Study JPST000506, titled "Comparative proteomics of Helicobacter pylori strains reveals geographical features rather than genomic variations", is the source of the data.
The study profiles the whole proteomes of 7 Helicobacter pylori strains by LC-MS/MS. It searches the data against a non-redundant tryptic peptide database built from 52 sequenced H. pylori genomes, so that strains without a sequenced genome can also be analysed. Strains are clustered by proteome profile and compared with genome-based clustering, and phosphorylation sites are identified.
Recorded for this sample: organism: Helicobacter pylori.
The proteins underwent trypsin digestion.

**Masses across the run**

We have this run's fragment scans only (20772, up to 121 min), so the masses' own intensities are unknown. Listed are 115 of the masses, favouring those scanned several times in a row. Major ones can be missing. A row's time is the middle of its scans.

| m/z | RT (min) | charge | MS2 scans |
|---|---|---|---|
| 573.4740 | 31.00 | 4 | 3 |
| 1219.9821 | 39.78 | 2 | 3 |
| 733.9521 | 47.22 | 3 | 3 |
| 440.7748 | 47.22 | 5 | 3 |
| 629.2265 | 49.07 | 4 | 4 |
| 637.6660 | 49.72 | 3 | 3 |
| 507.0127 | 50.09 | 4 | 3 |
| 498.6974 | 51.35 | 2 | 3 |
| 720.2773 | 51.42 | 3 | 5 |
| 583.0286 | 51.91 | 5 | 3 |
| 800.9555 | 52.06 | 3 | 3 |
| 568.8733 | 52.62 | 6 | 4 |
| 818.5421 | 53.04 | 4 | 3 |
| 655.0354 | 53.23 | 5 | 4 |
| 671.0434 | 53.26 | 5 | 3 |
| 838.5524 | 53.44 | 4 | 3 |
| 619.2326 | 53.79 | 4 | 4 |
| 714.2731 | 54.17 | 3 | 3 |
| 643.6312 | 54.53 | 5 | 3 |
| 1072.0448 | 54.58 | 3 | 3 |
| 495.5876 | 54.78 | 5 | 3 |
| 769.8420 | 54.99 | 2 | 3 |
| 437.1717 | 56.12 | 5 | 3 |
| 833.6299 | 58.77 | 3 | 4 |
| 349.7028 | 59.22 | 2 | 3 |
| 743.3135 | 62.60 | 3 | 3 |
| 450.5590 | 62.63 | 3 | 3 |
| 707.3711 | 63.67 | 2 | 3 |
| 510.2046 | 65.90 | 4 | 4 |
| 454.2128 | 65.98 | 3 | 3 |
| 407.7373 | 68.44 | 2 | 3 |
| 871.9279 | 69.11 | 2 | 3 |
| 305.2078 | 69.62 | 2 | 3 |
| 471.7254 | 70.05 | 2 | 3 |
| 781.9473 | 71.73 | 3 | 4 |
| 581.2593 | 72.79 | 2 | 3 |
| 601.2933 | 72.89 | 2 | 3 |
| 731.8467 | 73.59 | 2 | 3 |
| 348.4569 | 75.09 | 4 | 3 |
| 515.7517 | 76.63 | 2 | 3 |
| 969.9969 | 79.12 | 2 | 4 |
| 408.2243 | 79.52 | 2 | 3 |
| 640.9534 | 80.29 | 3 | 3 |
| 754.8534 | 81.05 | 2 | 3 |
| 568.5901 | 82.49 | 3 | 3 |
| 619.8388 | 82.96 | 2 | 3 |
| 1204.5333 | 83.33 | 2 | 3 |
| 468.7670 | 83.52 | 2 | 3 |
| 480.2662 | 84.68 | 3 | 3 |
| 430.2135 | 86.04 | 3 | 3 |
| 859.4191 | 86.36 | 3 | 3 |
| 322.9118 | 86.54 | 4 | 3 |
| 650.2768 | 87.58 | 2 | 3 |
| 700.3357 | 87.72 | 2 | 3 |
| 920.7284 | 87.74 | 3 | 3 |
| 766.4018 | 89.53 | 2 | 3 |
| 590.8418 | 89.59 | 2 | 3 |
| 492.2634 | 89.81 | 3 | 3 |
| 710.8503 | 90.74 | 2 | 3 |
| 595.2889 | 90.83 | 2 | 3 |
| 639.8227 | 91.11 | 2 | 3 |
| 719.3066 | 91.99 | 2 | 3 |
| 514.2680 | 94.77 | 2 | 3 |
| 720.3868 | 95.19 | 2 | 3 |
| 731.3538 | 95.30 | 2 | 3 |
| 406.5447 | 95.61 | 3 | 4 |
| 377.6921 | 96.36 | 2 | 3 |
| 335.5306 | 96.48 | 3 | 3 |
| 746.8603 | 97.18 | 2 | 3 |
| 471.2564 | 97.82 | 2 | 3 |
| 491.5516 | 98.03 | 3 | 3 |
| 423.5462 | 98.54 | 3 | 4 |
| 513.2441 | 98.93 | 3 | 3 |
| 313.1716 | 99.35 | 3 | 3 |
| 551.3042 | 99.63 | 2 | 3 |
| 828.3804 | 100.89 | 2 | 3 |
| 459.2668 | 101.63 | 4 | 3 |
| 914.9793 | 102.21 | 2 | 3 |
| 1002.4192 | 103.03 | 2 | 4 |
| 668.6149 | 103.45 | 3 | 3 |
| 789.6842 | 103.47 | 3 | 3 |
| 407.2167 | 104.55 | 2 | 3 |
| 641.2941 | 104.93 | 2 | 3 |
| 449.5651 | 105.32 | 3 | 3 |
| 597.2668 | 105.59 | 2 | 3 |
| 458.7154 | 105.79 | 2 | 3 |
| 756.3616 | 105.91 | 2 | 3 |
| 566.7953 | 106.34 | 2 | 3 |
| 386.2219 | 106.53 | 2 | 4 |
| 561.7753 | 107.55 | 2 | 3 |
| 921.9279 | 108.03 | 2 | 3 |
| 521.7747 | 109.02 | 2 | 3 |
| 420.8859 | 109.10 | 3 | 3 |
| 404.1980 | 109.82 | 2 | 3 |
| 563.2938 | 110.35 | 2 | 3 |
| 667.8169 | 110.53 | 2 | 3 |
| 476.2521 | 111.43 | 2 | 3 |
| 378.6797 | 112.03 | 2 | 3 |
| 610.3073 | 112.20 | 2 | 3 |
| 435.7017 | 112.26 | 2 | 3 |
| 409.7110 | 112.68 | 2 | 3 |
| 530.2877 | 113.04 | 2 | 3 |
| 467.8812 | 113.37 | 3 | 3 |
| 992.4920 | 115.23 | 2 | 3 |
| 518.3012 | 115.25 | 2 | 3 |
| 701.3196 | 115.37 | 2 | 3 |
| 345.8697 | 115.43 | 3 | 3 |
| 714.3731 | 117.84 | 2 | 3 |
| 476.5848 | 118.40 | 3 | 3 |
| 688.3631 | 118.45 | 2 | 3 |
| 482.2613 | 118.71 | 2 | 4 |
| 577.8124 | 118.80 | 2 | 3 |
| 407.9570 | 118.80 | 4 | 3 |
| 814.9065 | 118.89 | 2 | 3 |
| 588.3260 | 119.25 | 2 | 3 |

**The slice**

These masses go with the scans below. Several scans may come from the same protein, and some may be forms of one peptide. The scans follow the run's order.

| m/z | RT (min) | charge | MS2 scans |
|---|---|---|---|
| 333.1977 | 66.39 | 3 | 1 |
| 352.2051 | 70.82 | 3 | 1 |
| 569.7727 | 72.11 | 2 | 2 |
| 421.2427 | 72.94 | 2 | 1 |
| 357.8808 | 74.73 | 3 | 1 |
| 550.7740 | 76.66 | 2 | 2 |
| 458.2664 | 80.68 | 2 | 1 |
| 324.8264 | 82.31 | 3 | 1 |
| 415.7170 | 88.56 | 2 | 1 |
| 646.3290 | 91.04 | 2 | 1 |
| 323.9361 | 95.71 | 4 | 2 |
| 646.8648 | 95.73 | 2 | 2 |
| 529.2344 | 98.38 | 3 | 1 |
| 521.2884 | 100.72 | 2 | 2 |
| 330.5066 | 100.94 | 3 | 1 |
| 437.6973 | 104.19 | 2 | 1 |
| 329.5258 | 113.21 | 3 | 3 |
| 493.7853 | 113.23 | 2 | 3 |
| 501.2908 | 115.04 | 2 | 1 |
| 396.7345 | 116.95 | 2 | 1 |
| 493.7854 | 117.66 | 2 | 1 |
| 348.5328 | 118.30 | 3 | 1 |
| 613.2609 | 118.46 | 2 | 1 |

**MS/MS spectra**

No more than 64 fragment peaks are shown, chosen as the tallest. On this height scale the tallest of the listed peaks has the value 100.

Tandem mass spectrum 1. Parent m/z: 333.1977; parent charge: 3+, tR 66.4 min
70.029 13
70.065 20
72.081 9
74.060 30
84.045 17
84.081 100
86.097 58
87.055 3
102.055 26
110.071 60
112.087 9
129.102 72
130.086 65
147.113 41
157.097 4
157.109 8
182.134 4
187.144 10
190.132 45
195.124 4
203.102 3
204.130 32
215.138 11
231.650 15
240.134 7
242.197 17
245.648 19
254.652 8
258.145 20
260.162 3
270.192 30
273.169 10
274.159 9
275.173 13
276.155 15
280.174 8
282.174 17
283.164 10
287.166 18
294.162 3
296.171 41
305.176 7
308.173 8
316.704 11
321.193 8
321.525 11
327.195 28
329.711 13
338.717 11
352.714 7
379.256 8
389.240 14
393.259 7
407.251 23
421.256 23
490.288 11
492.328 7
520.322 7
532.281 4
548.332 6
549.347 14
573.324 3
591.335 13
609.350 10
Interpreted peaks: 147.113 y1 +K, 74.060 y1^2, 276.155 y2 +E, 389.240 y3 +I, 195.124 y3^2, 490.288 y4 +T, 245.648 y4^2, 591.335 y5 +T, 296.171 y5^2, 270.192 b2 +RL, 407.251 b3 +H, 204.130 b3^2, 254.652 b4^2 +T, 609.350 b5 +T, 305.176 b5^2, 129.102 y1-18, 130.086 y1-17, 258.145 y2-18, 573.324 y5-18, 287.166 y5-18^2, 352.714 b6-18^2, 242.197 a2, 379.256 a3, 327.195 prec-18^3, 187.144 internal TI-28, 203.102 internal TT, 215.138 internal TI, 84.045 immonium E-18, 84.081 immonium K-17, 86.097 immonium L/I, 102.055 immonium E, 110.071 immonium H, 112.087 immonium R-17
Candidates, best first:
- RLHTTIEK, probability 99%

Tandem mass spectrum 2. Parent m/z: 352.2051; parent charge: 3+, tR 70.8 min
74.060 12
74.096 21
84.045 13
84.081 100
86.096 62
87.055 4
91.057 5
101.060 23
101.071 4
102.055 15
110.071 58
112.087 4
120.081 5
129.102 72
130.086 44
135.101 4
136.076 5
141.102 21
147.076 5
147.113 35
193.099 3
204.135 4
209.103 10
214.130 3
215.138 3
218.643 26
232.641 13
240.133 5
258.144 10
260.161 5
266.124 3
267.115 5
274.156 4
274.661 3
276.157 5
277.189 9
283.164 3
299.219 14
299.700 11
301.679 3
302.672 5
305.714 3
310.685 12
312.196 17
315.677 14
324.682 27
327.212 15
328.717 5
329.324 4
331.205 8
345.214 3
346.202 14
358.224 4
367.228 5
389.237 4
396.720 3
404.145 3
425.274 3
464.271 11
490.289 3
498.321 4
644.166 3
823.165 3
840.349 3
Compared with scan 1, this peptide measures about 57.02 Da heavier. Shared peaks include scan 1's y1, y1^2, y2, y3 and y4. Moved by the same mass, divided by the ion's charge: that scan's b2 to 327.212, b3 to 464.271, b3^2 to 232.641, b4^2 to 283.164.
Interpreted peaks: 147.113 y1 +K, 74.060 y1^2, 276.157 y2 +E, 389.237 y3 +I, 490.289 y4 +T, 214.130 b1 +[Carbamidomethyl]-R, 327.212 b2 +L, 464.271 b3 +H, 232.641 b3^2, 283.164 b4^2 +T, 129.102 y1-18, 130.086 y1-17, 258.144 y2-18, 274.156 b4-18^2, 324.682 b5-18^2, 299.219 a2, 346.202 prec-18^3, 215.138 internal TI, 84.045 immonium E-18, 84.081 immonium K-17, 86.096 immonium L/I, 102.055 immonium E, 110.071 immonium H, 112.087 immonium R-17
Candidates, best first:
- [Carbamidomethyl]-RLHTTIEK, probability 65%
- RLH[Carbamidomethyl]TTIEK, probability 5%
- other, probability 30%

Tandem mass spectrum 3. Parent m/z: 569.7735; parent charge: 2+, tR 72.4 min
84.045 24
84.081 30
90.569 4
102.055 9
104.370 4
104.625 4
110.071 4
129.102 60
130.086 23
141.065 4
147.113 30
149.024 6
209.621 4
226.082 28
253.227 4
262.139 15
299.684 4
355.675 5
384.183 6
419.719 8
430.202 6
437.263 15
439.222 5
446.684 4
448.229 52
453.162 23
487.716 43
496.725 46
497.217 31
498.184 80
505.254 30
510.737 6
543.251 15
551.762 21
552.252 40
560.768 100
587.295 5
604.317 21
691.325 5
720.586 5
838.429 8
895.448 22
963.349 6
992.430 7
Interpreted peaks: 147.113 y1 +K, 262.139 y2 +D, 604.317 y4 +RW, 838.429 y6 +PH, 419.719 y6^2, 895.448 y7 +G, 448.229 y7^2, 505.254 y8^2 +N, 691.325 b6, 992.430 b8 +WD, 496.725 b8^2, 129.102 y1-18, 130.086 y1-17, 430.202 y3-18, 587.295 y4-17, 439.222 y7-18^2, 226.082 b2-18, 487.716 b8-18^2, 102.055 a1, 560.768 prec-18^2, 84.045 immonium E-18, 84.081 immonium K-17, 110.071 immonium H
Candidates, best first:
- ENGPHRWDK, probability 95%

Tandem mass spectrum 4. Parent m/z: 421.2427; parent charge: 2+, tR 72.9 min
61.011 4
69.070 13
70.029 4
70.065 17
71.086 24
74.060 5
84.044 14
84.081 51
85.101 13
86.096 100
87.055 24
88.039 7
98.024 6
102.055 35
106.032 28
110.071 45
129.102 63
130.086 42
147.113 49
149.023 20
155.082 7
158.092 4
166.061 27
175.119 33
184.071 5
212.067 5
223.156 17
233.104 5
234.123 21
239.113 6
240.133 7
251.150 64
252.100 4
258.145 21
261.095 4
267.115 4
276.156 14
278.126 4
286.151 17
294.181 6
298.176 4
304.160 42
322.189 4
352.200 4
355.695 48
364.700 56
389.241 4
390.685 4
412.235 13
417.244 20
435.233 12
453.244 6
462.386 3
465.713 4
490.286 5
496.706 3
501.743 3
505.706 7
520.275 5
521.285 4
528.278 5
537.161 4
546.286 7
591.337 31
Compared with scan 1, the neutral mass is about 156.10 Da lighter. The peaks in common include scan 1's y1, y2, y3, y4 and y5. Moved by the same mass: that scan's b3 to 251.150 (b2 here), b5 to 453.244 (b4 here).
Interpreted peaks: 147.113 y1 +K, 276.156 y2 +E, 389.241 y3 +I, 490.286 y4 +T, 591.337 y5 +T, 364.700 y6^2 +H, 251.150 b2 +LH, 352.200 b3 +T, 453.244 b4 +T, 129.102 y1-18, 130.086 y1-17, 258.145 y2-18, 355.695 y6-18^2, 435.233 b4-18, 223.156 a2, 412.235 prec-18^2, 239.113 internal HT, 74.060 immonium T, 84.044 immonium E-18, 84.081 immonium K-17, 86.096 immonium L/I, 102.055 immonium E, 110.071 immonium H
Candidates, best first:
- LHTTIEK, probability 99%

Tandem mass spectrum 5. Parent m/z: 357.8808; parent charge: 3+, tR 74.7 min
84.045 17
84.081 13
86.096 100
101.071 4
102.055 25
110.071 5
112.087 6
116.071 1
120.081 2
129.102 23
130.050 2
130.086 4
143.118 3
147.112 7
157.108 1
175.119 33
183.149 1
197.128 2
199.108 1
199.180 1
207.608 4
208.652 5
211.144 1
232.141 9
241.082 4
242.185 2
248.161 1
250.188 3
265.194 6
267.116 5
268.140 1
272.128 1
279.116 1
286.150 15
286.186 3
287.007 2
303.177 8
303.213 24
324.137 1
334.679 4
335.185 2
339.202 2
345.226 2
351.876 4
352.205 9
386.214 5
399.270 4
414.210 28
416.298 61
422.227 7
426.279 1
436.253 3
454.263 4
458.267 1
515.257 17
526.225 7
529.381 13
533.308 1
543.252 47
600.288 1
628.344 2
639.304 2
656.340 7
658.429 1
Interpreted peaks: 175.119 y1 +R, 303.213 y2 +K, 416.298 y3 +L, 208.652 y3^2, 529.381 y4 +I, 265.194 y4^2, 658.429 y5 +E, 458.267 y7^2 +EQ, 286.150 b2 +RE, 414.210 b3 +Q, 207.608 b3^2, 543.252 b4 +E, 272.128 b4^2, 656.340 b5 +I, 157.108 y1-18, 286.186 y2-17, 399.270 y3-17, 268.140 b2-18, 526.225 b4-17, 639.304 b5-17, 386.214 a3, 515.257 a4, 628.344 a5, 351.876 prec-18^3, 352.205 prec-17^3, 242.185 internal LK, 84.045 immonium E-18, 84.081 immonium K-17, 86.096 immonium L/I, 101.071 immonium Q, 102.055 immonium E, 112.087 immonium R-17
Candidates, best first:
- REQEILKR, probability 99%

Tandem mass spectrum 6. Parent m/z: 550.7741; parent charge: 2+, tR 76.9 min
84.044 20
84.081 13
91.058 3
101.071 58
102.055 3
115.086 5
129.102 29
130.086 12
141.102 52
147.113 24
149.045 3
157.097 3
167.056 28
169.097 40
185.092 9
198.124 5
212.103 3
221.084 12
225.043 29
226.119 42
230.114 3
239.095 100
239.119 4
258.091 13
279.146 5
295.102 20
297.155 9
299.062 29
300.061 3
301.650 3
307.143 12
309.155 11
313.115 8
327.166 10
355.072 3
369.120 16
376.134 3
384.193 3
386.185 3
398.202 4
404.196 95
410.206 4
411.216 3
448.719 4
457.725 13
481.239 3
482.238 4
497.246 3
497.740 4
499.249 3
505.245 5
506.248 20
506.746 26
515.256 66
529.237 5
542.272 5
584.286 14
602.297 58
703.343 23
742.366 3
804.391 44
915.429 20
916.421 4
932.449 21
Interpreted peaks: 147.113 y1 +K, 307.143 y2 +C[Carbamidomethyl], 404.196 y3 +P, 505.245 y4 +T, 602.297 y5 +P, 301.650 y5^2, 703.343 y6 +T, 804.391 y7 +T, 932.449 y8 +Q, 515.256 y9^2 +P, 169.097 b2 +AP, 297.155 b3 +Q, 398.202 b4 +T, 499.249 b5 +T, 129.102 y1-18, 130.086 y1-17, 386.185 y3-18, 584.286 y5-18, 915.429 y8-17, 457.725 y8-18^2, 506.248 y9-18^2, 506.746 y9-17^2, 279.146 b3-18, 481.239 b5-18, 141.102 a2, 198.124 internal PQ-28, 212.103 internal QT-18, 226.119 internal PQ, 230.114 internal QT, 258.091 internal PC[Carbamidomethyl], 309.155 internal PQT-18, 327.166 internal PQT, 84.044 immonium Q-17, 84.081 immonium K-17, 101.071 immonium Q
Candidates, best first:
- APQTTPTPC[Carbamidomethyl]K, probability 99%

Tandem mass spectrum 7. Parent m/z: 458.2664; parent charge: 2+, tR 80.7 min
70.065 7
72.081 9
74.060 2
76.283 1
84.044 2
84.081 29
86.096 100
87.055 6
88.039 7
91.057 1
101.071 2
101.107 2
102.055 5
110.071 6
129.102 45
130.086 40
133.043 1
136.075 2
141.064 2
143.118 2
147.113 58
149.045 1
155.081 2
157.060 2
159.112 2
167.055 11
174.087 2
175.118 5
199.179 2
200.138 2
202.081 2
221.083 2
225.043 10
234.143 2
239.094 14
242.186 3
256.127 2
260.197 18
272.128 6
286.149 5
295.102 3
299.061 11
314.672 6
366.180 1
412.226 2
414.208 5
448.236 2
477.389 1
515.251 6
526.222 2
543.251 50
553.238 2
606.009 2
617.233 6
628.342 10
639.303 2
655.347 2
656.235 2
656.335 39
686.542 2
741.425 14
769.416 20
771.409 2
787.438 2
Against scan 5, the neutral mass is about 156.10 Da lighter. Shared peaks include that scan's b2, b3, b4, b4^2 and b5. Moved by the same mass: scan 5's y2 to 147.113 (y1 here), y3 to 260.197 (y2 here).
Interpreted peaks: 147.113 y1 +K, 260.197 y2 +L, 286.149 b2 +RE, 414.208 b3 +Q, 543.251 b4 +E, 272.128 b4^2, 656.335 b5 +I, 769.416 b6 +L, 129.102 y1-18, 130.086 y1-17, 242.186 y2-18, 741.425 y6-18, 526.222 b4-17, 639.303 b5-17, 628.342 a5, 84.044 immonium E-18, 84.081 immonium K-17, 86.096 immonium L/I, 101.071 immonium Q, 101.107 immonium K, 102.055 immonium E
Candidates, best first:
- REQEILK, probability 90%

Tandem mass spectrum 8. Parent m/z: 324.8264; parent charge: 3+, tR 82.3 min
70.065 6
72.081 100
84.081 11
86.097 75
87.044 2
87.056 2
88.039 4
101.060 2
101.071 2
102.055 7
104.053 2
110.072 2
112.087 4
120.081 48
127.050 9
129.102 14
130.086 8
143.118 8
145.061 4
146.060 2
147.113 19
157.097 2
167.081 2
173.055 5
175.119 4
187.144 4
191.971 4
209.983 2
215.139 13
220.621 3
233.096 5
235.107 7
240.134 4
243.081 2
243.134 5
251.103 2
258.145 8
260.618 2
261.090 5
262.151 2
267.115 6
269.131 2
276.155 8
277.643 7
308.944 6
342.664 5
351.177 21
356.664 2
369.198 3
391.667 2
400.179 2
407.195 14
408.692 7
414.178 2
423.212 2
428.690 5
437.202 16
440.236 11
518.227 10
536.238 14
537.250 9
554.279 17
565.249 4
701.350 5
Interpreted peaks: 175.119 y1 +R, 369.198 y2 +H[Carbamidomethyl], 440.236 y3 +A, 220.621 y3^2, 554.279 y4 +N, 277.643 y4^2, 701.350 y5 +F, 351.177 y5^2, 408.692 y6^2 +D, 437.202 y7^2 +G, 157.097 b2 +VG, 423.212 y3-17, 537.250 y4-17, 269.131 y4-17^2, 342.664 y5-17^2, 400.179 y6-17^2, 428.690 y7-17^2, 129.102 a2, 145.061 internal GD-28, 173.055 internal GD, 72.081 immonium V, 87.056 immonium N, 88.039 immonium D, 110.072 immonium H, 112.087 immonium R-17, 120.081 immonium F
Candidates, best first:
- VGDFNAH[Carbamidomethyl]R, probability 90%

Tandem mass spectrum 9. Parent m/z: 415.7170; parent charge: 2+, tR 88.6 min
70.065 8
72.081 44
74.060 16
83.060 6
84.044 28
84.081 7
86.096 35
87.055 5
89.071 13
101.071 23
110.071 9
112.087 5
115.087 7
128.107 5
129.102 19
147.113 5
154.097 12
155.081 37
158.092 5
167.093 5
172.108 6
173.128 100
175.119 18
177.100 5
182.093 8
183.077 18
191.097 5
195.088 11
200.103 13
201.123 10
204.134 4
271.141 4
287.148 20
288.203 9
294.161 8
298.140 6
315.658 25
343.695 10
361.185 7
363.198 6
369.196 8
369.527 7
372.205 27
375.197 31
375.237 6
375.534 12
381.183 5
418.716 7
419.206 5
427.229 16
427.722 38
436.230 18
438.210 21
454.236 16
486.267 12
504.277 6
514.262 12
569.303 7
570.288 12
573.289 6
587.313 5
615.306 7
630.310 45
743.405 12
Interpreted peaks: 175.119 y1 +R, 436.230 y3 +NF, 573.289 y4 +H, 287.148 y4^2, 630.310 y5 +G, 315.658 y5^2, 372.205 y6^2 +I, 201.123 b2 +SI, 158.092 y1-17, 419.206 y3-17, 173.128 a2, 86.096 immonium L/I, 87.055 immonium N, 110.071 immonium H, 112.087 immonium R-17
Candidates, best first:
- SIGHNFR, probability 98%

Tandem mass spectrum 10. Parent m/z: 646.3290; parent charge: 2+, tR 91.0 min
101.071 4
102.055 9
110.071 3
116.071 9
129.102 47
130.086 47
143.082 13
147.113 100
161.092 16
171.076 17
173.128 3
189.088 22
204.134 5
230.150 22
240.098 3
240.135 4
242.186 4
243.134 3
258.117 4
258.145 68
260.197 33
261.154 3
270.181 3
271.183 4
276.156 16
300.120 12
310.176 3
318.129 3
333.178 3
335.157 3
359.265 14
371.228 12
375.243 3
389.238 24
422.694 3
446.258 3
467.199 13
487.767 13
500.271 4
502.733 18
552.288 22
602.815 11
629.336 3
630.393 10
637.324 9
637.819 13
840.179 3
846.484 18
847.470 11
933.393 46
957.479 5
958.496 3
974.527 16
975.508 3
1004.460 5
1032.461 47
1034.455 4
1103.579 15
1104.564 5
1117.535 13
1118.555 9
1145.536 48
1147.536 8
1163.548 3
Interpreted peaks: 147.113 y1 +K, 260.197 y2 +I, 359.265 y3 +V, 630.393 y5 +RD, 974.527 y8 +QSE, 487.767 y8^2, 1103.579 y9 +E, 552.288 y9^2, 602.815 y10^2 +T, 189.088 b2 +ST, 318.129 b3 +E, 933.393 b8, 467.199 b8^2, 1032.461 b9 +V, 1145.536 b10 +I, 129.102 y1-18, 130.086 y1-17, 242.186 y2-18, 171.076 b2-18, 300.120 b3-18, 161.092 a2, 1004.460 a9, 637.324 prec-18^2, 637.819 prec-17^2, 101.071 immonium Q, 102.055 immonium E
Candidates, best first:
- STEQSERDVIK, probability 99%

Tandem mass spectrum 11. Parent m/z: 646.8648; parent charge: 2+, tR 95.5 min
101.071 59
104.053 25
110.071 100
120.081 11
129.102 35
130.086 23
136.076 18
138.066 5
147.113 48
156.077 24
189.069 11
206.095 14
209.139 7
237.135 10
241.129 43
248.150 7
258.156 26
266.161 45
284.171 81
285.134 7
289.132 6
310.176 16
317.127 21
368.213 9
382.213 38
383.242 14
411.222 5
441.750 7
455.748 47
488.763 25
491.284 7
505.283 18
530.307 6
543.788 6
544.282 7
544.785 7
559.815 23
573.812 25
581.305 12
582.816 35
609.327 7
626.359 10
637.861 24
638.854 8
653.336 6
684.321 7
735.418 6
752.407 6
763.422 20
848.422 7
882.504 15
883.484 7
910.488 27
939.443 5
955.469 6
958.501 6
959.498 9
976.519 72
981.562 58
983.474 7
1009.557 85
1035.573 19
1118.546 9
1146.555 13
Interpreted peaks: 147.113 y1 +K, 284.171 y2 +H, 383.242 y3 +V, 530.307 y4 +F, 1035.573 y9, 258.156 b2 +TR, 626.359 b6, 763.422 b7 +H, 382.213 b7^2, 910.488 b8 +F, 455.748 b8^2, 1009.557 b9 +V, 505.283 b9^2, 573.812 b10^2 +H, 129.102 y1-18, 130.086 y1-17, 266.161 y2-18, 241.129 b2-17, 981.562 a9, 637.861 prec-18^2, 209.139 internal VH-28, 237.135 internal VH, 285.134 internal HF, 653.336 internal PLSAHF, 110.071 immonium H, 120.081 immonium F
Candidates, best first:
- TRPLSAHFVHK, probability 99%

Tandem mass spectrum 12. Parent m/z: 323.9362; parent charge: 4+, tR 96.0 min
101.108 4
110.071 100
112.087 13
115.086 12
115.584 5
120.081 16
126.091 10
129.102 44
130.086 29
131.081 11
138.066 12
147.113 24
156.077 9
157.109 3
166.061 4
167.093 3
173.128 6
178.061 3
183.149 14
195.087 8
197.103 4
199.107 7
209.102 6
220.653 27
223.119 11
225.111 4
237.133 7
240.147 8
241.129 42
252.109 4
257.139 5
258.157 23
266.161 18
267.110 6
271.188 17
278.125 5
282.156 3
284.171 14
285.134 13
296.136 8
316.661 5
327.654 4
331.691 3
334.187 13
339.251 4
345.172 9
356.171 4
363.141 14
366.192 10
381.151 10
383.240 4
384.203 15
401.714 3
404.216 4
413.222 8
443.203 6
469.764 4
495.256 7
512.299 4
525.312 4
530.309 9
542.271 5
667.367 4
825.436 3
Same neutral mass as scan 11, in a different charge state and at about the same time. Recurring here: that scan's b2, y1, y2, y3 and y4.
Interpreted peaks: 147.113 y1 +K, 284.171 y2 +H, 383.240 y3 +V, 530.309 y4 +F, 667.367 y5 +H, 334.187 y5^2, 825.436 y7 +SA, 413.222 y7^2, 469.764 y8^2 +L, 258.157 b2 +TR, 129.102 y1-18, 130.086 y1-17, 266.161 y2-18, 512.299 y4-18, 404.216 y7-18^2, 240.147 b2-18, 241.129 b2-17, 209.102 internal AH, 237.133 internal VH, 257.139 internal HF-28, 278.125 internal SAH-18, 285.134 internal HF, 296.136 internal SAH, 356.171 internal AHF, 384.203 internal HFV, 443.203 internal SAHF, 101.108 immonium K, 110.071 immonium H, 112.087 immonium R-17, 120.081 immonium F
Candidates, best first:
- TRPLSAHFVHK, probability 99%

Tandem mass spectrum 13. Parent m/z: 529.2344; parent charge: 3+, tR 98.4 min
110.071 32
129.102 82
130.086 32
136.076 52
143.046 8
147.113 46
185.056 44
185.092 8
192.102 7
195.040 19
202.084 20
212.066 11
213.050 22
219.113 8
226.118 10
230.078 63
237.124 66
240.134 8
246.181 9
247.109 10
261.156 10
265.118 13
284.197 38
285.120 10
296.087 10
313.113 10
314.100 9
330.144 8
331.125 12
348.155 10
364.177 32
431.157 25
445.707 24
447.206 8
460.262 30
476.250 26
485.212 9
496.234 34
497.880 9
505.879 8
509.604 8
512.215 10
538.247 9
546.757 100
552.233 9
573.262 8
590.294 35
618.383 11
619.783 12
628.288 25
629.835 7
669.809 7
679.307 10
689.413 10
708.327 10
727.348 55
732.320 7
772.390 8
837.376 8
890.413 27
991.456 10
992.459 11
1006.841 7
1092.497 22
Interpreted peaks: 147.113 y1 +K, 261.156 y2 +N, 476.250 y4 +NT, 590.294 y5 +N, 727.348 y6 +H, 364.177 y6^2, 890.413 y7 +Y, 445.707 y7^2, 991.456 y8 +T, 496.234 y8^2, 1092.497 y9 +T, 546.757 y9^2, 628.288 y10^2 +Y, 230.078 b2 +DN, 331.125 b3 +T, 129.102 y1-18, 130.086 y1-17, 573.262 y5-17, 538.247 y9-17^2, 669.809 y11-18^2, 212.066 b2-18, 213.050 b2-17, 313.113 b3-18, 314.100 b3-17, 202.084 a2, 237.124 internal TY-28, 247.109 internal TY-18, 265.118 internal TY, 110.071 immonium H, 136.076 immonium Y, 992.459 y8 isotope
Candidates, best first:
- DNTYTTYHNNTNK, probability 99%

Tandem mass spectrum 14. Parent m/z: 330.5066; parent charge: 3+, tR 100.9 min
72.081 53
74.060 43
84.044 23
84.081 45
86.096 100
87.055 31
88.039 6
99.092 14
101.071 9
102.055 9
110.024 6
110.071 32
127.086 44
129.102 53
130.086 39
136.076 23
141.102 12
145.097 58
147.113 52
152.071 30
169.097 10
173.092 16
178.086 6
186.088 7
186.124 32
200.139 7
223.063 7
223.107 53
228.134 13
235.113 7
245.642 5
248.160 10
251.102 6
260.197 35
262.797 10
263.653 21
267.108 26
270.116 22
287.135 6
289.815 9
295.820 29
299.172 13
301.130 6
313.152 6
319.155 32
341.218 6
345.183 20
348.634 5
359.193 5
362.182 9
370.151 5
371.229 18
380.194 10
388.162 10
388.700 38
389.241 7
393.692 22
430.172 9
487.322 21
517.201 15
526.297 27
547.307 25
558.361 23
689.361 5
Interpreted peaks: 147.113 y1 +K, 74.060 y1^2, 260.197 y2 +I, 389.241 y3 +E, 526.297 y4 +H, 263.653 y4^2, 689.361 y5 +Y, 345.183 y5^2, 388.700 y6^2 +S, 129.102 y1-18, 130.086 y1-17, 371.229 y3-18, 87.055 a1, 186.124 a2, 223.107 internal SY-28, 251.102 internal SY, 267.108 internal HE, 301.130 internal YH, 362.182 internal HEI-18, 370.151 internal SYH-18, 380.194 internal HEI, 388.162 internal SYH, 430.172 internal YHE, 517.201 internal SYHE, 72.081 immonium V, 84.044 immonium E-18, 84.081 immonium K-17, 86.096 immonium L/I, 102.055 immonium E, 110.071 immonium H, 136.076 immonium Y
Candidates, best first:
- NVSYHEIK, probability 99%

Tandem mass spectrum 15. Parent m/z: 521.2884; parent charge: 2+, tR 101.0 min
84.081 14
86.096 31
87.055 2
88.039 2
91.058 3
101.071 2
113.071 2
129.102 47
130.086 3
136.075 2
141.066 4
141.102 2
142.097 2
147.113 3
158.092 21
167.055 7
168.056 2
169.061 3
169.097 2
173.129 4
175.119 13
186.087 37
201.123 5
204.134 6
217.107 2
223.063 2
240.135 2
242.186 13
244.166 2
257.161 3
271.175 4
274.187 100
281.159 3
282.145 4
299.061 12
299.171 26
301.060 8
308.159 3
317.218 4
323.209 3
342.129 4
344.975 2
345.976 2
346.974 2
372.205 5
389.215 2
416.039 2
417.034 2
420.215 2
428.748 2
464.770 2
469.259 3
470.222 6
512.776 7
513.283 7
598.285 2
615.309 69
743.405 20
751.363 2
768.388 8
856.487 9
Interpreted peaks: 175.119 y1 +R, 274.187 y2 +V, 389.215 y3 +D, 615.309 y5 +PE, 308.159 y5^2, 743.405 y6 +K, 372.205 y6^2, 856.487 y7 +L, 428.748 y7^2, 186.087 b2 +NA, 299.171 b3 +L, 768.388 b7, 257.161 y2-17, 598.285 y5-17, 169.061 b2-17, 281.159 b3-18, 282.145 b3-17, 751.363 b7-17, 87.055 a1, 158.092 a2, 271.175 a3, 512.776 prec-17^2, 242.186 internal LK, 342.129 internal PED, 470.222 internal KPED, 84.081 immonium K-17, 86.096 immonium L/I, 88.039 immonium D, 513.283 prec-17^2 isotope
Candidates, best first:
- NALKPEDVR, probability 99%

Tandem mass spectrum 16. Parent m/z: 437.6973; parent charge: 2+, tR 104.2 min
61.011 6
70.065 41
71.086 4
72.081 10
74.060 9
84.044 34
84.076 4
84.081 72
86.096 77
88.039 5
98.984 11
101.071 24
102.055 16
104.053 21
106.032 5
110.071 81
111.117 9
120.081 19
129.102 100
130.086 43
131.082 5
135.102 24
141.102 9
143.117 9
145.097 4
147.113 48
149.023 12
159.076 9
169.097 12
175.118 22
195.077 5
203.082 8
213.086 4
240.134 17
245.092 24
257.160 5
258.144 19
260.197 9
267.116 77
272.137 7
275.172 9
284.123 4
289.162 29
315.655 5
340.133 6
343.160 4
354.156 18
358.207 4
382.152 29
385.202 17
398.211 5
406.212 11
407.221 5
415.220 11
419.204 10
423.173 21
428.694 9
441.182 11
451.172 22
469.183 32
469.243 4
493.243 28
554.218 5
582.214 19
Interpreted peaks: 147.113 y1 +K, 275.172 y2 +Q, 406.212 y3 +M, 493.243 y4 +S, 315.655 y5^2 +H, 245.092 b2 +FN[Ammonia-loss], 382.152 b3 +H, 469.183 b4 +S, 129.102 y1-18, 130.086 y1-17, 257.160 y2-18, 258.144 y2-17, 451.172 b4-18, 582.214 b5-18, 354.156 a3, 428.694 prec-18^2, 84.044 immonium Q-17, 84.081 immonium K-17, 101.071 immonium Q, 104.053 immonium M, 110.071 immonium H, 120.081 immonium F
Candidates, best first:
- FN[Ammonia-loss]HSMQK, probability 75%
- other, probability 25%

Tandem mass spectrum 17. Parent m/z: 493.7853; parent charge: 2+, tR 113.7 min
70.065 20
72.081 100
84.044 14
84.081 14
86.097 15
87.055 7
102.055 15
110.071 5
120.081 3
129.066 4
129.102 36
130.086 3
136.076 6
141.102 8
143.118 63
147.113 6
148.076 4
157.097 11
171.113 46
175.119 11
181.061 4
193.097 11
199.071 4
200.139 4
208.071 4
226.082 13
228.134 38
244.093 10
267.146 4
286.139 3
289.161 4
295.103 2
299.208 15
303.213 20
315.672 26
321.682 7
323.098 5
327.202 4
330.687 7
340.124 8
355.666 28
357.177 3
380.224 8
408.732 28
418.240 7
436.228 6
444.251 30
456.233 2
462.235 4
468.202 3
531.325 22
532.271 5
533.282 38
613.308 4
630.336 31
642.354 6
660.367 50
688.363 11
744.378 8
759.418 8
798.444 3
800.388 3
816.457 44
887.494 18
Interpreted peaks: 147.113 y1 +K, 303.213 y2 +R, 418.240 y3 +D, 531.325 y4 +L, 660.367 y5 +E, 330.687 y5^2, 380.224 y6^2 +V, 816.457 y7 +G, 408.732 y7^2, 887.494 y8 +A, 444.251 y8^2, 171.113 b2 +VA, 228.134 b3 +G, 327.202 b4 +V, 129.102 y1-18, 130.086 y1-17, 642.354 y5-18, 321.682 y5-18^2, 798.444 y7-18, 143.118 a2, 200.139 a3, 299.208 a4, 129.066 internal AG, 157.097 internal GV, 286.139 internal GVE, 357.177 internal AGVE, 72.081 immonium V, 84.044 immonium E-18, 84.081 immonium K-17, 86.097 immonium L/I, 102.055 immonium E
Candidates, best first:
- VAGVELDRK, probability 99%

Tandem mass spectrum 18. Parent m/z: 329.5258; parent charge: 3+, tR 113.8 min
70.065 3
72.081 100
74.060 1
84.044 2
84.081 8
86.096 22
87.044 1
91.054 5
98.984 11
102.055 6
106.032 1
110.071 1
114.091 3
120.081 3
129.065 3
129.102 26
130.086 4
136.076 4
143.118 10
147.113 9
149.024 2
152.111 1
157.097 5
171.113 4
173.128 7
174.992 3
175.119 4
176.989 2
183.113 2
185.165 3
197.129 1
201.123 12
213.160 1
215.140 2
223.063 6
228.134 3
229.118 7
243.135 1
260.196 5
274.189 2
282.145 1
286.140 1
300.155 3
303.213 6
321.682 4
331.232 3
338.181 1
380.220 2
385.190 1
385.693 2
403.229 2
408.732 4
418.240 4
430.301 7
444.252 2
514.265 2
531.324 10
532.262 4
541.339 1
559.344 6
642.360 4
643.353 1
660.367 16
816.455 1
Same neutral mass as scan 17, in a different charge state and at about the same time. Shared peaks include scan 17's y2, y3, y4, y5, y6^2, y7, y7^2 and y8^2.
Interpreted peaks: 147.113 y1 +K, 74.060 y1^2, 303.213 y2 +R, 152.111 y2^2, 418.240 y3 +D, 531.324 y4 +L, 660.367 y5 +E, 380.220 y6^2 +V, 816.455 y7 +G, 408.732 y7^2, 444.252 y8^2 +A, 171.113 b2 +VA, 228.134 b3 +G, 129.102 y1-18, 130.086 y1-17, 642.360 y5-18, 321.682 y5-18^2, 143.118 a2, 129.065 internal AG, 157.097 internal GV, 201.123 internal VE-28, 215.140 internal EL-28, 229.118 internal VE, 243.135 internal EL, 286.140 internal GVE, 514.265 internal ELDR, 72.081 immonium V, 84.044 immonium E-18, 84.081 immonium K-17, 86.096 immonium L/I, 102.055 immonium E
Candidates, best first:
- VAGVELDRK, probability 99%

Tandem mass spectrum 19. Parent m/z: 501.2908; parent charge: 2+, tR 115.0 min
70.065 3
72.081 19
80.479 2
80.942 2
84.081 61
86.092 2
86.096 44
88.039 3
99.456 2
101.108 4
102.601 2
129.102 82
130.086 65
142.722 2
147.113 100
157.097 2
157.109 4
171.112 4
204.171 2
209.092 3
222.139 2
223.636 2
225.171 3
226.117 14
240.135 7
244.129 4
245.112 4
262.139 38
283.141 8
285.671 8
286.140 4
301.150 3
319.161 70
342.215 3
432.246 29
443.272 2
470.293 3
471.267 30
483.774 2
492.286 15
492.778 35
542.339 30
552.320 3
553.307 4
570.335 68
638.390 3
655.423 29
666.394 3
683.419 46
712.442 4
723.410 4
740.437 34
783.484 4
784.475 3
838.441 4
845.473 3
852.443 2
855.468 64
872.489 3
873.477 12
Interpreted peaks: 147.113 y1 +K, 262.139 y2 +D, 319.161 y3 +G, 432.246 y4 +L, 845.473 y8, 471.267 b4, 570.335 b5 +V, 285.671 b5^2, 683.419 b6 +L, 342.215 b6^2, 740.437 b7 +G, 855.468 b8 +D, 129.102 y1-18, 130.086 y1-17, 244.129 y2-18, 245.112 y2-17, 301.150 y3-18, 552.320 b5-18, 553.307 b5-17, 666.394 b6-17, 723.410 b7-17, 838.441 b8-17, 443.272 a4, 542.339 a5, 655.423 a6, 712.442 a7, 492.286 prec-18^2, 492.778 prec-17^2, 171.112 internal LG, 286.140 internal LGD, 72.081 immonium V, 84.081 immonium K-17, 86.096 immonium L/I, 88.039 immonium D, 101.108 immonium K
Candidates, best first:
- RLNSVLGDK, probability 99%

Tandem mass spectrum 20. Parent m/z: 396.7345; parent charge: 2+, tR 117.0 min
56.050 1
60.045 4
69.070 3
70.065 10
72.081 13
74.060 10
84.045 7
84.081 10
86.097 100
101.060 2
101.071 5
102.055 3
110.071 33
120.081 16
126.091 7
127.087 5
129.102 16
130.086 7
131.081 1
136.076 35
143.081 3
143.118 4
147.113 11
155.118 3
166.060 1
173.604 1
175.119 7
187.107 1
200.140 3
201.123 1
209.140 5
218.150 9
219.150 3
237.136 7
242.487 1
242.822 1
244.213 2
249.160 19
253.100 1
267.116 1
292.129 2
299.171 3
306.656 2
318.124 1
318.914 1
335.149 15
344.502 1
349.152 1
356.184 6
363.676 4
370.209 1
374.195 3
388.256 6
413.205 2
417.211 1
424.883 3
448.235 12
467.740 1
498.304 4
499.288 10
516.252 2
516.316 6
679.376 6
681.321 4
Interpreted peaks: 147.113 y1 +K, 218.150 y2 +A, 388.256 y4 +GI, 516.316 y5 +Q, 679.376 y6 +Y, 129.102 y1-18, 130.086 y1-17, 200.140 y2-18, 201.123 y2-17, 499.288 y5-17, 249.160 a2, 292.129 internal YQ, 299.171 internal QGI, 349.152 internal YQG, 370.209 internal QGIA, 84.045 immonium Q-17, 84.081 immonium K-17, 86.097 immonium L/I, 101.071 immonium Q, 136.076 immonium Y
Candidates, best first:
- LYQGIAK, probability 99%

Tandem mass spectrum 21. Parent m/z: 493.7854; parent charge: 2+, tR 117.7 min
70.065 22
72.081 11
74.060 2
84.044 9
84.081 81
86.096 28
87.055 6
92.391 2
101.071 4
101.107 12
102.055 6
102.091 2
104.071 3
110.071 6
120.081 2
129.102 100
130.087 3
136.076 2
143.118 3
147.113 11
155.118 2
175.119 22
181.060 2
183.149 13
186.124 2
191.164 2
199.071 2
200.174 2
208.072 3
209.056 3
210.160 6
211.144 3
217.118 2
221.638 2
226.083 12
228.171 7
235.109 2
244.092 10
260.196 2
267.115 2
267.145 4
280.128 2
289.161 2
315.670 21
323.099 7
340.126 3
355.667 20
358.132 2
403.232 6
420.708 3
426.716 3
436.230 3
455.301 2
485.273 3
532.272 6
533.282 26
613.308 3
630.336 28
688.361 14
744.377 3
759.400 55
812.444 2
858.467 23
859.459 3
Interpreted peaks: 175.119 y1 +R, 403.232 y3 +LD, 532.272 y4 +E, 688.361 y6 +GV, 759.400 y7 +A, 858.467 y8 +V, 228.171 b2 +KV, 455.301 b5 +AGV, 812.444 b8 +ELD, 210.160 b2-18, 211.144 b2-17, 101.107 a1, 200.174 a2, 485.273 prec-17^2, 72.081 immonium V, 84.044 immonium E-18, 84.081 immonium K-17, 86.096 immonium L/I, 102.055 immonium E
Candidates, best first:
- KVAGVELDR, probability 99%

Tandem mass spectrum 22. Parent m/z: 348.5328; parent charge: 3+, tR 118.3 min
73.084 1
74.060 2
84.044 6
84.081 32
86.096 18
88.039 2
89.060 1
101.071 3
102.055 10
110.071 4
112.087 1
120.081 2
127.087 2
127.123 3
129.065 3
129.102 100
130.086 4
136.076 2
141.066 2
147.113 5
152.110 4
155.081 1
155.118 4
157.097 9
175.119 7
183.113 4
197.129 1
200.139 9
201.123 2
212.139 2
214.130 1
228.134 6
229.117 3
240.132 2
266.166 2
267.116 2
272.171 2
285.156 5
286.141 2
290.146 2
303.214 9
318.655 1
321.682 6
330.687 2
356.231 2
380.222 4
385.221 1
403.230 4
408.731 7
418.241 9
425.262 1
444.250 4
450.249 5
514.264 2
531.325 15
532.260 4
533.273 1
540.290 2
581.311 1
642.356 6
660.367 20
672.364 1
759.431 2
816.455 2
Against scan 17, this peptide measures about 57.02 Da heavier. Recurring here: scan 17's y3, y4, y5, y5^2, y6^2, y7, y7^2 and y8^2. Shifted by that mass: that scan's b2 to 228.134, b3 to 285.156.
Interpreted peaks: 147.113 y1 +K, 74.060 y1^2, 303.214 y2 +R, 152.110 y2^2, 418.241 y3 +D, 531.325 y4 +L, 266.166 y4^2, 660.367 y5 +E, 330.687 y5^2, 759.431 y6 +V, 380.222 y6^2, 816.455 y7 +G, 408.731 y7^2, 444.250 y8^2 +A, 157.097 b1 +[Carbamidomethyl]-V, 228.134 b2 +A, 285.156 b3 +G, 130.086 y1-17, 642.356 y5-18, 321.682 y5-18^2, 129.102 a1, 200.139 a2, 101.071 internal AG-28, 129.065 internal AG, 201.123 internal VE-28, 229.117 internal VE, 286.141 internal GVE, 385.221 internal LDR, 514.264 internal ELDR, 84.044 immonium E-18, 84.081 immonium K-17, 86.096 immonium L/I, 88.039 immonium D, 102.055 immonium E, 112.087 immonium R-17
Candidates, best first:
- [Carbamidomethyl]-VAGVELDRK, probability 90%

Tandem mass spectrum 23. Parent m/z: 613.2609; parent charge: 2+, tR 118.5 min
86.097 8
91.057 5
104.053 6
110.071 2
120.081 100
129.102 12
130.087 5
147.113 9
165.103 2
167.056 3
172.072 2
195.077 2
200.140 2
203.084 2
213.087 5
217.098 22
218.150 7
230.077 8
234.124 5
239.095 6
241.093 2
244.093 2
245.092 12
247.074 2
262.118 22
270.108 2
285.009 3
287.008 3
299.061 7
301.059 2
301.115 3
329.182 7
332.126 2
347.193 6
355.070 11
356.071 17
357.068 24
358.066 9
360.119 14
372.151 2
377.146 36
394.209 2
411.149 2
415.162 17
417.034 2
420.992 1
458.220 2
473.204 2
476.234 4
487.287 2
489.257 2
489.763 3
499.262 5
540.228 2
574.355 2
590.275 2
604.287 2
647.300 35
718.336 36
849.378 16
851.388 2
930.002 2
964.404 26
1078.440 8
Interpreted peaks: 147.113 y1 +K, 218.150 y2 +A, 347.193 y3 +E, 476.234 y4 +E, 590.275 y5 +N, 647.300 y6 +G, 718.336 y7 +A, 849.378 y8 +M, 964.404 y9 +D, 1078.440 y10 +N, 262.118 b2 +FN, 377.146 b3 +D, 129.102 y1-18, 130.087 y1-17, 200.140 y2-18, 329.182 y3-18, 458.220 y4-18, 245.092 b2-17, 360.119 b3-17, 234.124 a2, 172.072 internal GN, 203.084 internal MA, 230.077 internal ND, 244.093 internal NE, 247.074 internal DM, 301.115 internal GNE, 372.151 internal AGNE, 104.053 immonium M, 120.081 immonium F
Candidates, best first:
- FNDMAGNEEAK, probability 99%

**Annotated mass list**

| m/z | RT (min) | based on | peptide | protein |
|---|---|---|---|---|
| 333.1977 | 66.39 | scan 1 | RLHTTIEK | hslU |
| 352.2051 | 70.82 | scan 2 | [Carbamidomethyl]-RLHTTIEK (uncertain) | hslU, if the peptide is right |
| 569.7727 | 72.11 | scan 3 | ENGPHRWDK | carbonic anhydrase (A0A2A6XFN4) |
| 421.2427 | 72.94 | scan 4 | LHTTIEK | hslU |
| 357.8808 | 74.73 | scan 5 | REQEILKR | chorismate mutase (A0AAE7P683) |
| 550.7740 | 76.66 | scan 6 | APQTTPTPC[Carbamidomethyl]K | RepB family plasmid replication initiator protein (A0A438ZCR0) |
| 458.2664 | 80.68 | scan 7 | REQEILK | chorismate mutase (A0AAE7P683) |
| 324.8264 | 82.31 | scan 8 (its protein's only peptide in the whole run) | VGDFNAH[Carbamidomethyl]R | rplQ (rests on one peptide) |
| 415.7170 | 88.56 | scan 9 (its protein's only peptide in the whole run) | SIGHNFR | pseC (rests on one peptide) |
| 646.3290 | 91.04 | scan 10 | STEQSERDVIK | Arginase (A0A6F8E8G8) |
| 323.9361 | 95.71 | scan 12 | TRPLSAHFVHK | carbonic anhydrase (A0A2A6XFN4) |
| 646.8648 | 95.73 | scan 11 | TRPLSAHFVHK | carbonic anhydrase (A0A2A6XFN4) |
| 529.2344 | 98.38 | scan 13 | DNTYTTYHNNTNK | RepB family plasmid replication initiator protein (A0A438ZCR0) |
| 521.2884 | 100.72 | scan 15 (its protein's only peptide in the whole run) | NALKPEDVR | fabH (rests on one peptide) |
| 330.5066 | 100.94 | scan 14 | NVSYHEIK | ftsH |
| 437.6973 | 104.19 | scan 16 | FN[Ammonia-loss]HSMQK (uncertain) | rdxA, if the peptide is right |
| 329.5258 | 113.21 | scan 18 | VAGVELDRK | rplT |
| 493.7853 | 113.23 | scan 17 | VAGVELDRK | rplT |
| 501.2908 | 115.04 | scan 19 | RLNSVLGDK | a variant or close relative of HP_1037 |
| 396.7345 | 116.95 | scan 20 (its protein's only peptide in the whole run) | LYQGIAK | NADH-quinone oxidoreductase subunit L (A0A496J9S4) (rests on one peptide) |
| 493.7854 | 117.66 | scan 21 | KVAGVELDR | rplT |
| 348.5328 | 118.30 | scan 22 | [Carbamidomethyl]-VAGVELDRK | rplT |
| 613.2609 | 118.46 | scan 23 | FNDMAGNEEAK | ftsH |

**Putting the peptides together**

- Scans 1 and 4: 2 peptides of ATP-dependent protease ATPase subunit HslU (hslU, O25254). These scans cover residues 394-401 of its 443 residues. Scan 2 may belong here too.
- Scans 3, 11 and 12: 2 peptides of carbonic anhydrase (BB413_06465, A0A2A6XFN4). These scans cover residues 29-37 and 123-133 of its 247 residues.
- Scans 5 and 7: 2 peptides of chorismate mutase (HG562_01720, A0AAE7P683). These scans cover residues 51-58 of its 96 residues.
- Scans 6 and 13: 2 peptides of RepB family plasmid replication initiator protein (EC574_08035, A0A438ZCR0). These scans cover residues 80-89 and 98-110 of its 540 residues.
- Scans 14 and 23: 2 peptides of ATP-dependent zinc metalloprotease FtsH (ftsH, P71408). These scans cover residues 50-57 and 169-179 of its 632 residues.
- Scans 17, 18, 21 and 22: 2 peptides of Large ribosomal subunit protein bL20 (rplT, A0A0L0Q7E5). These scans cover residues 83-92 of its 116 residues.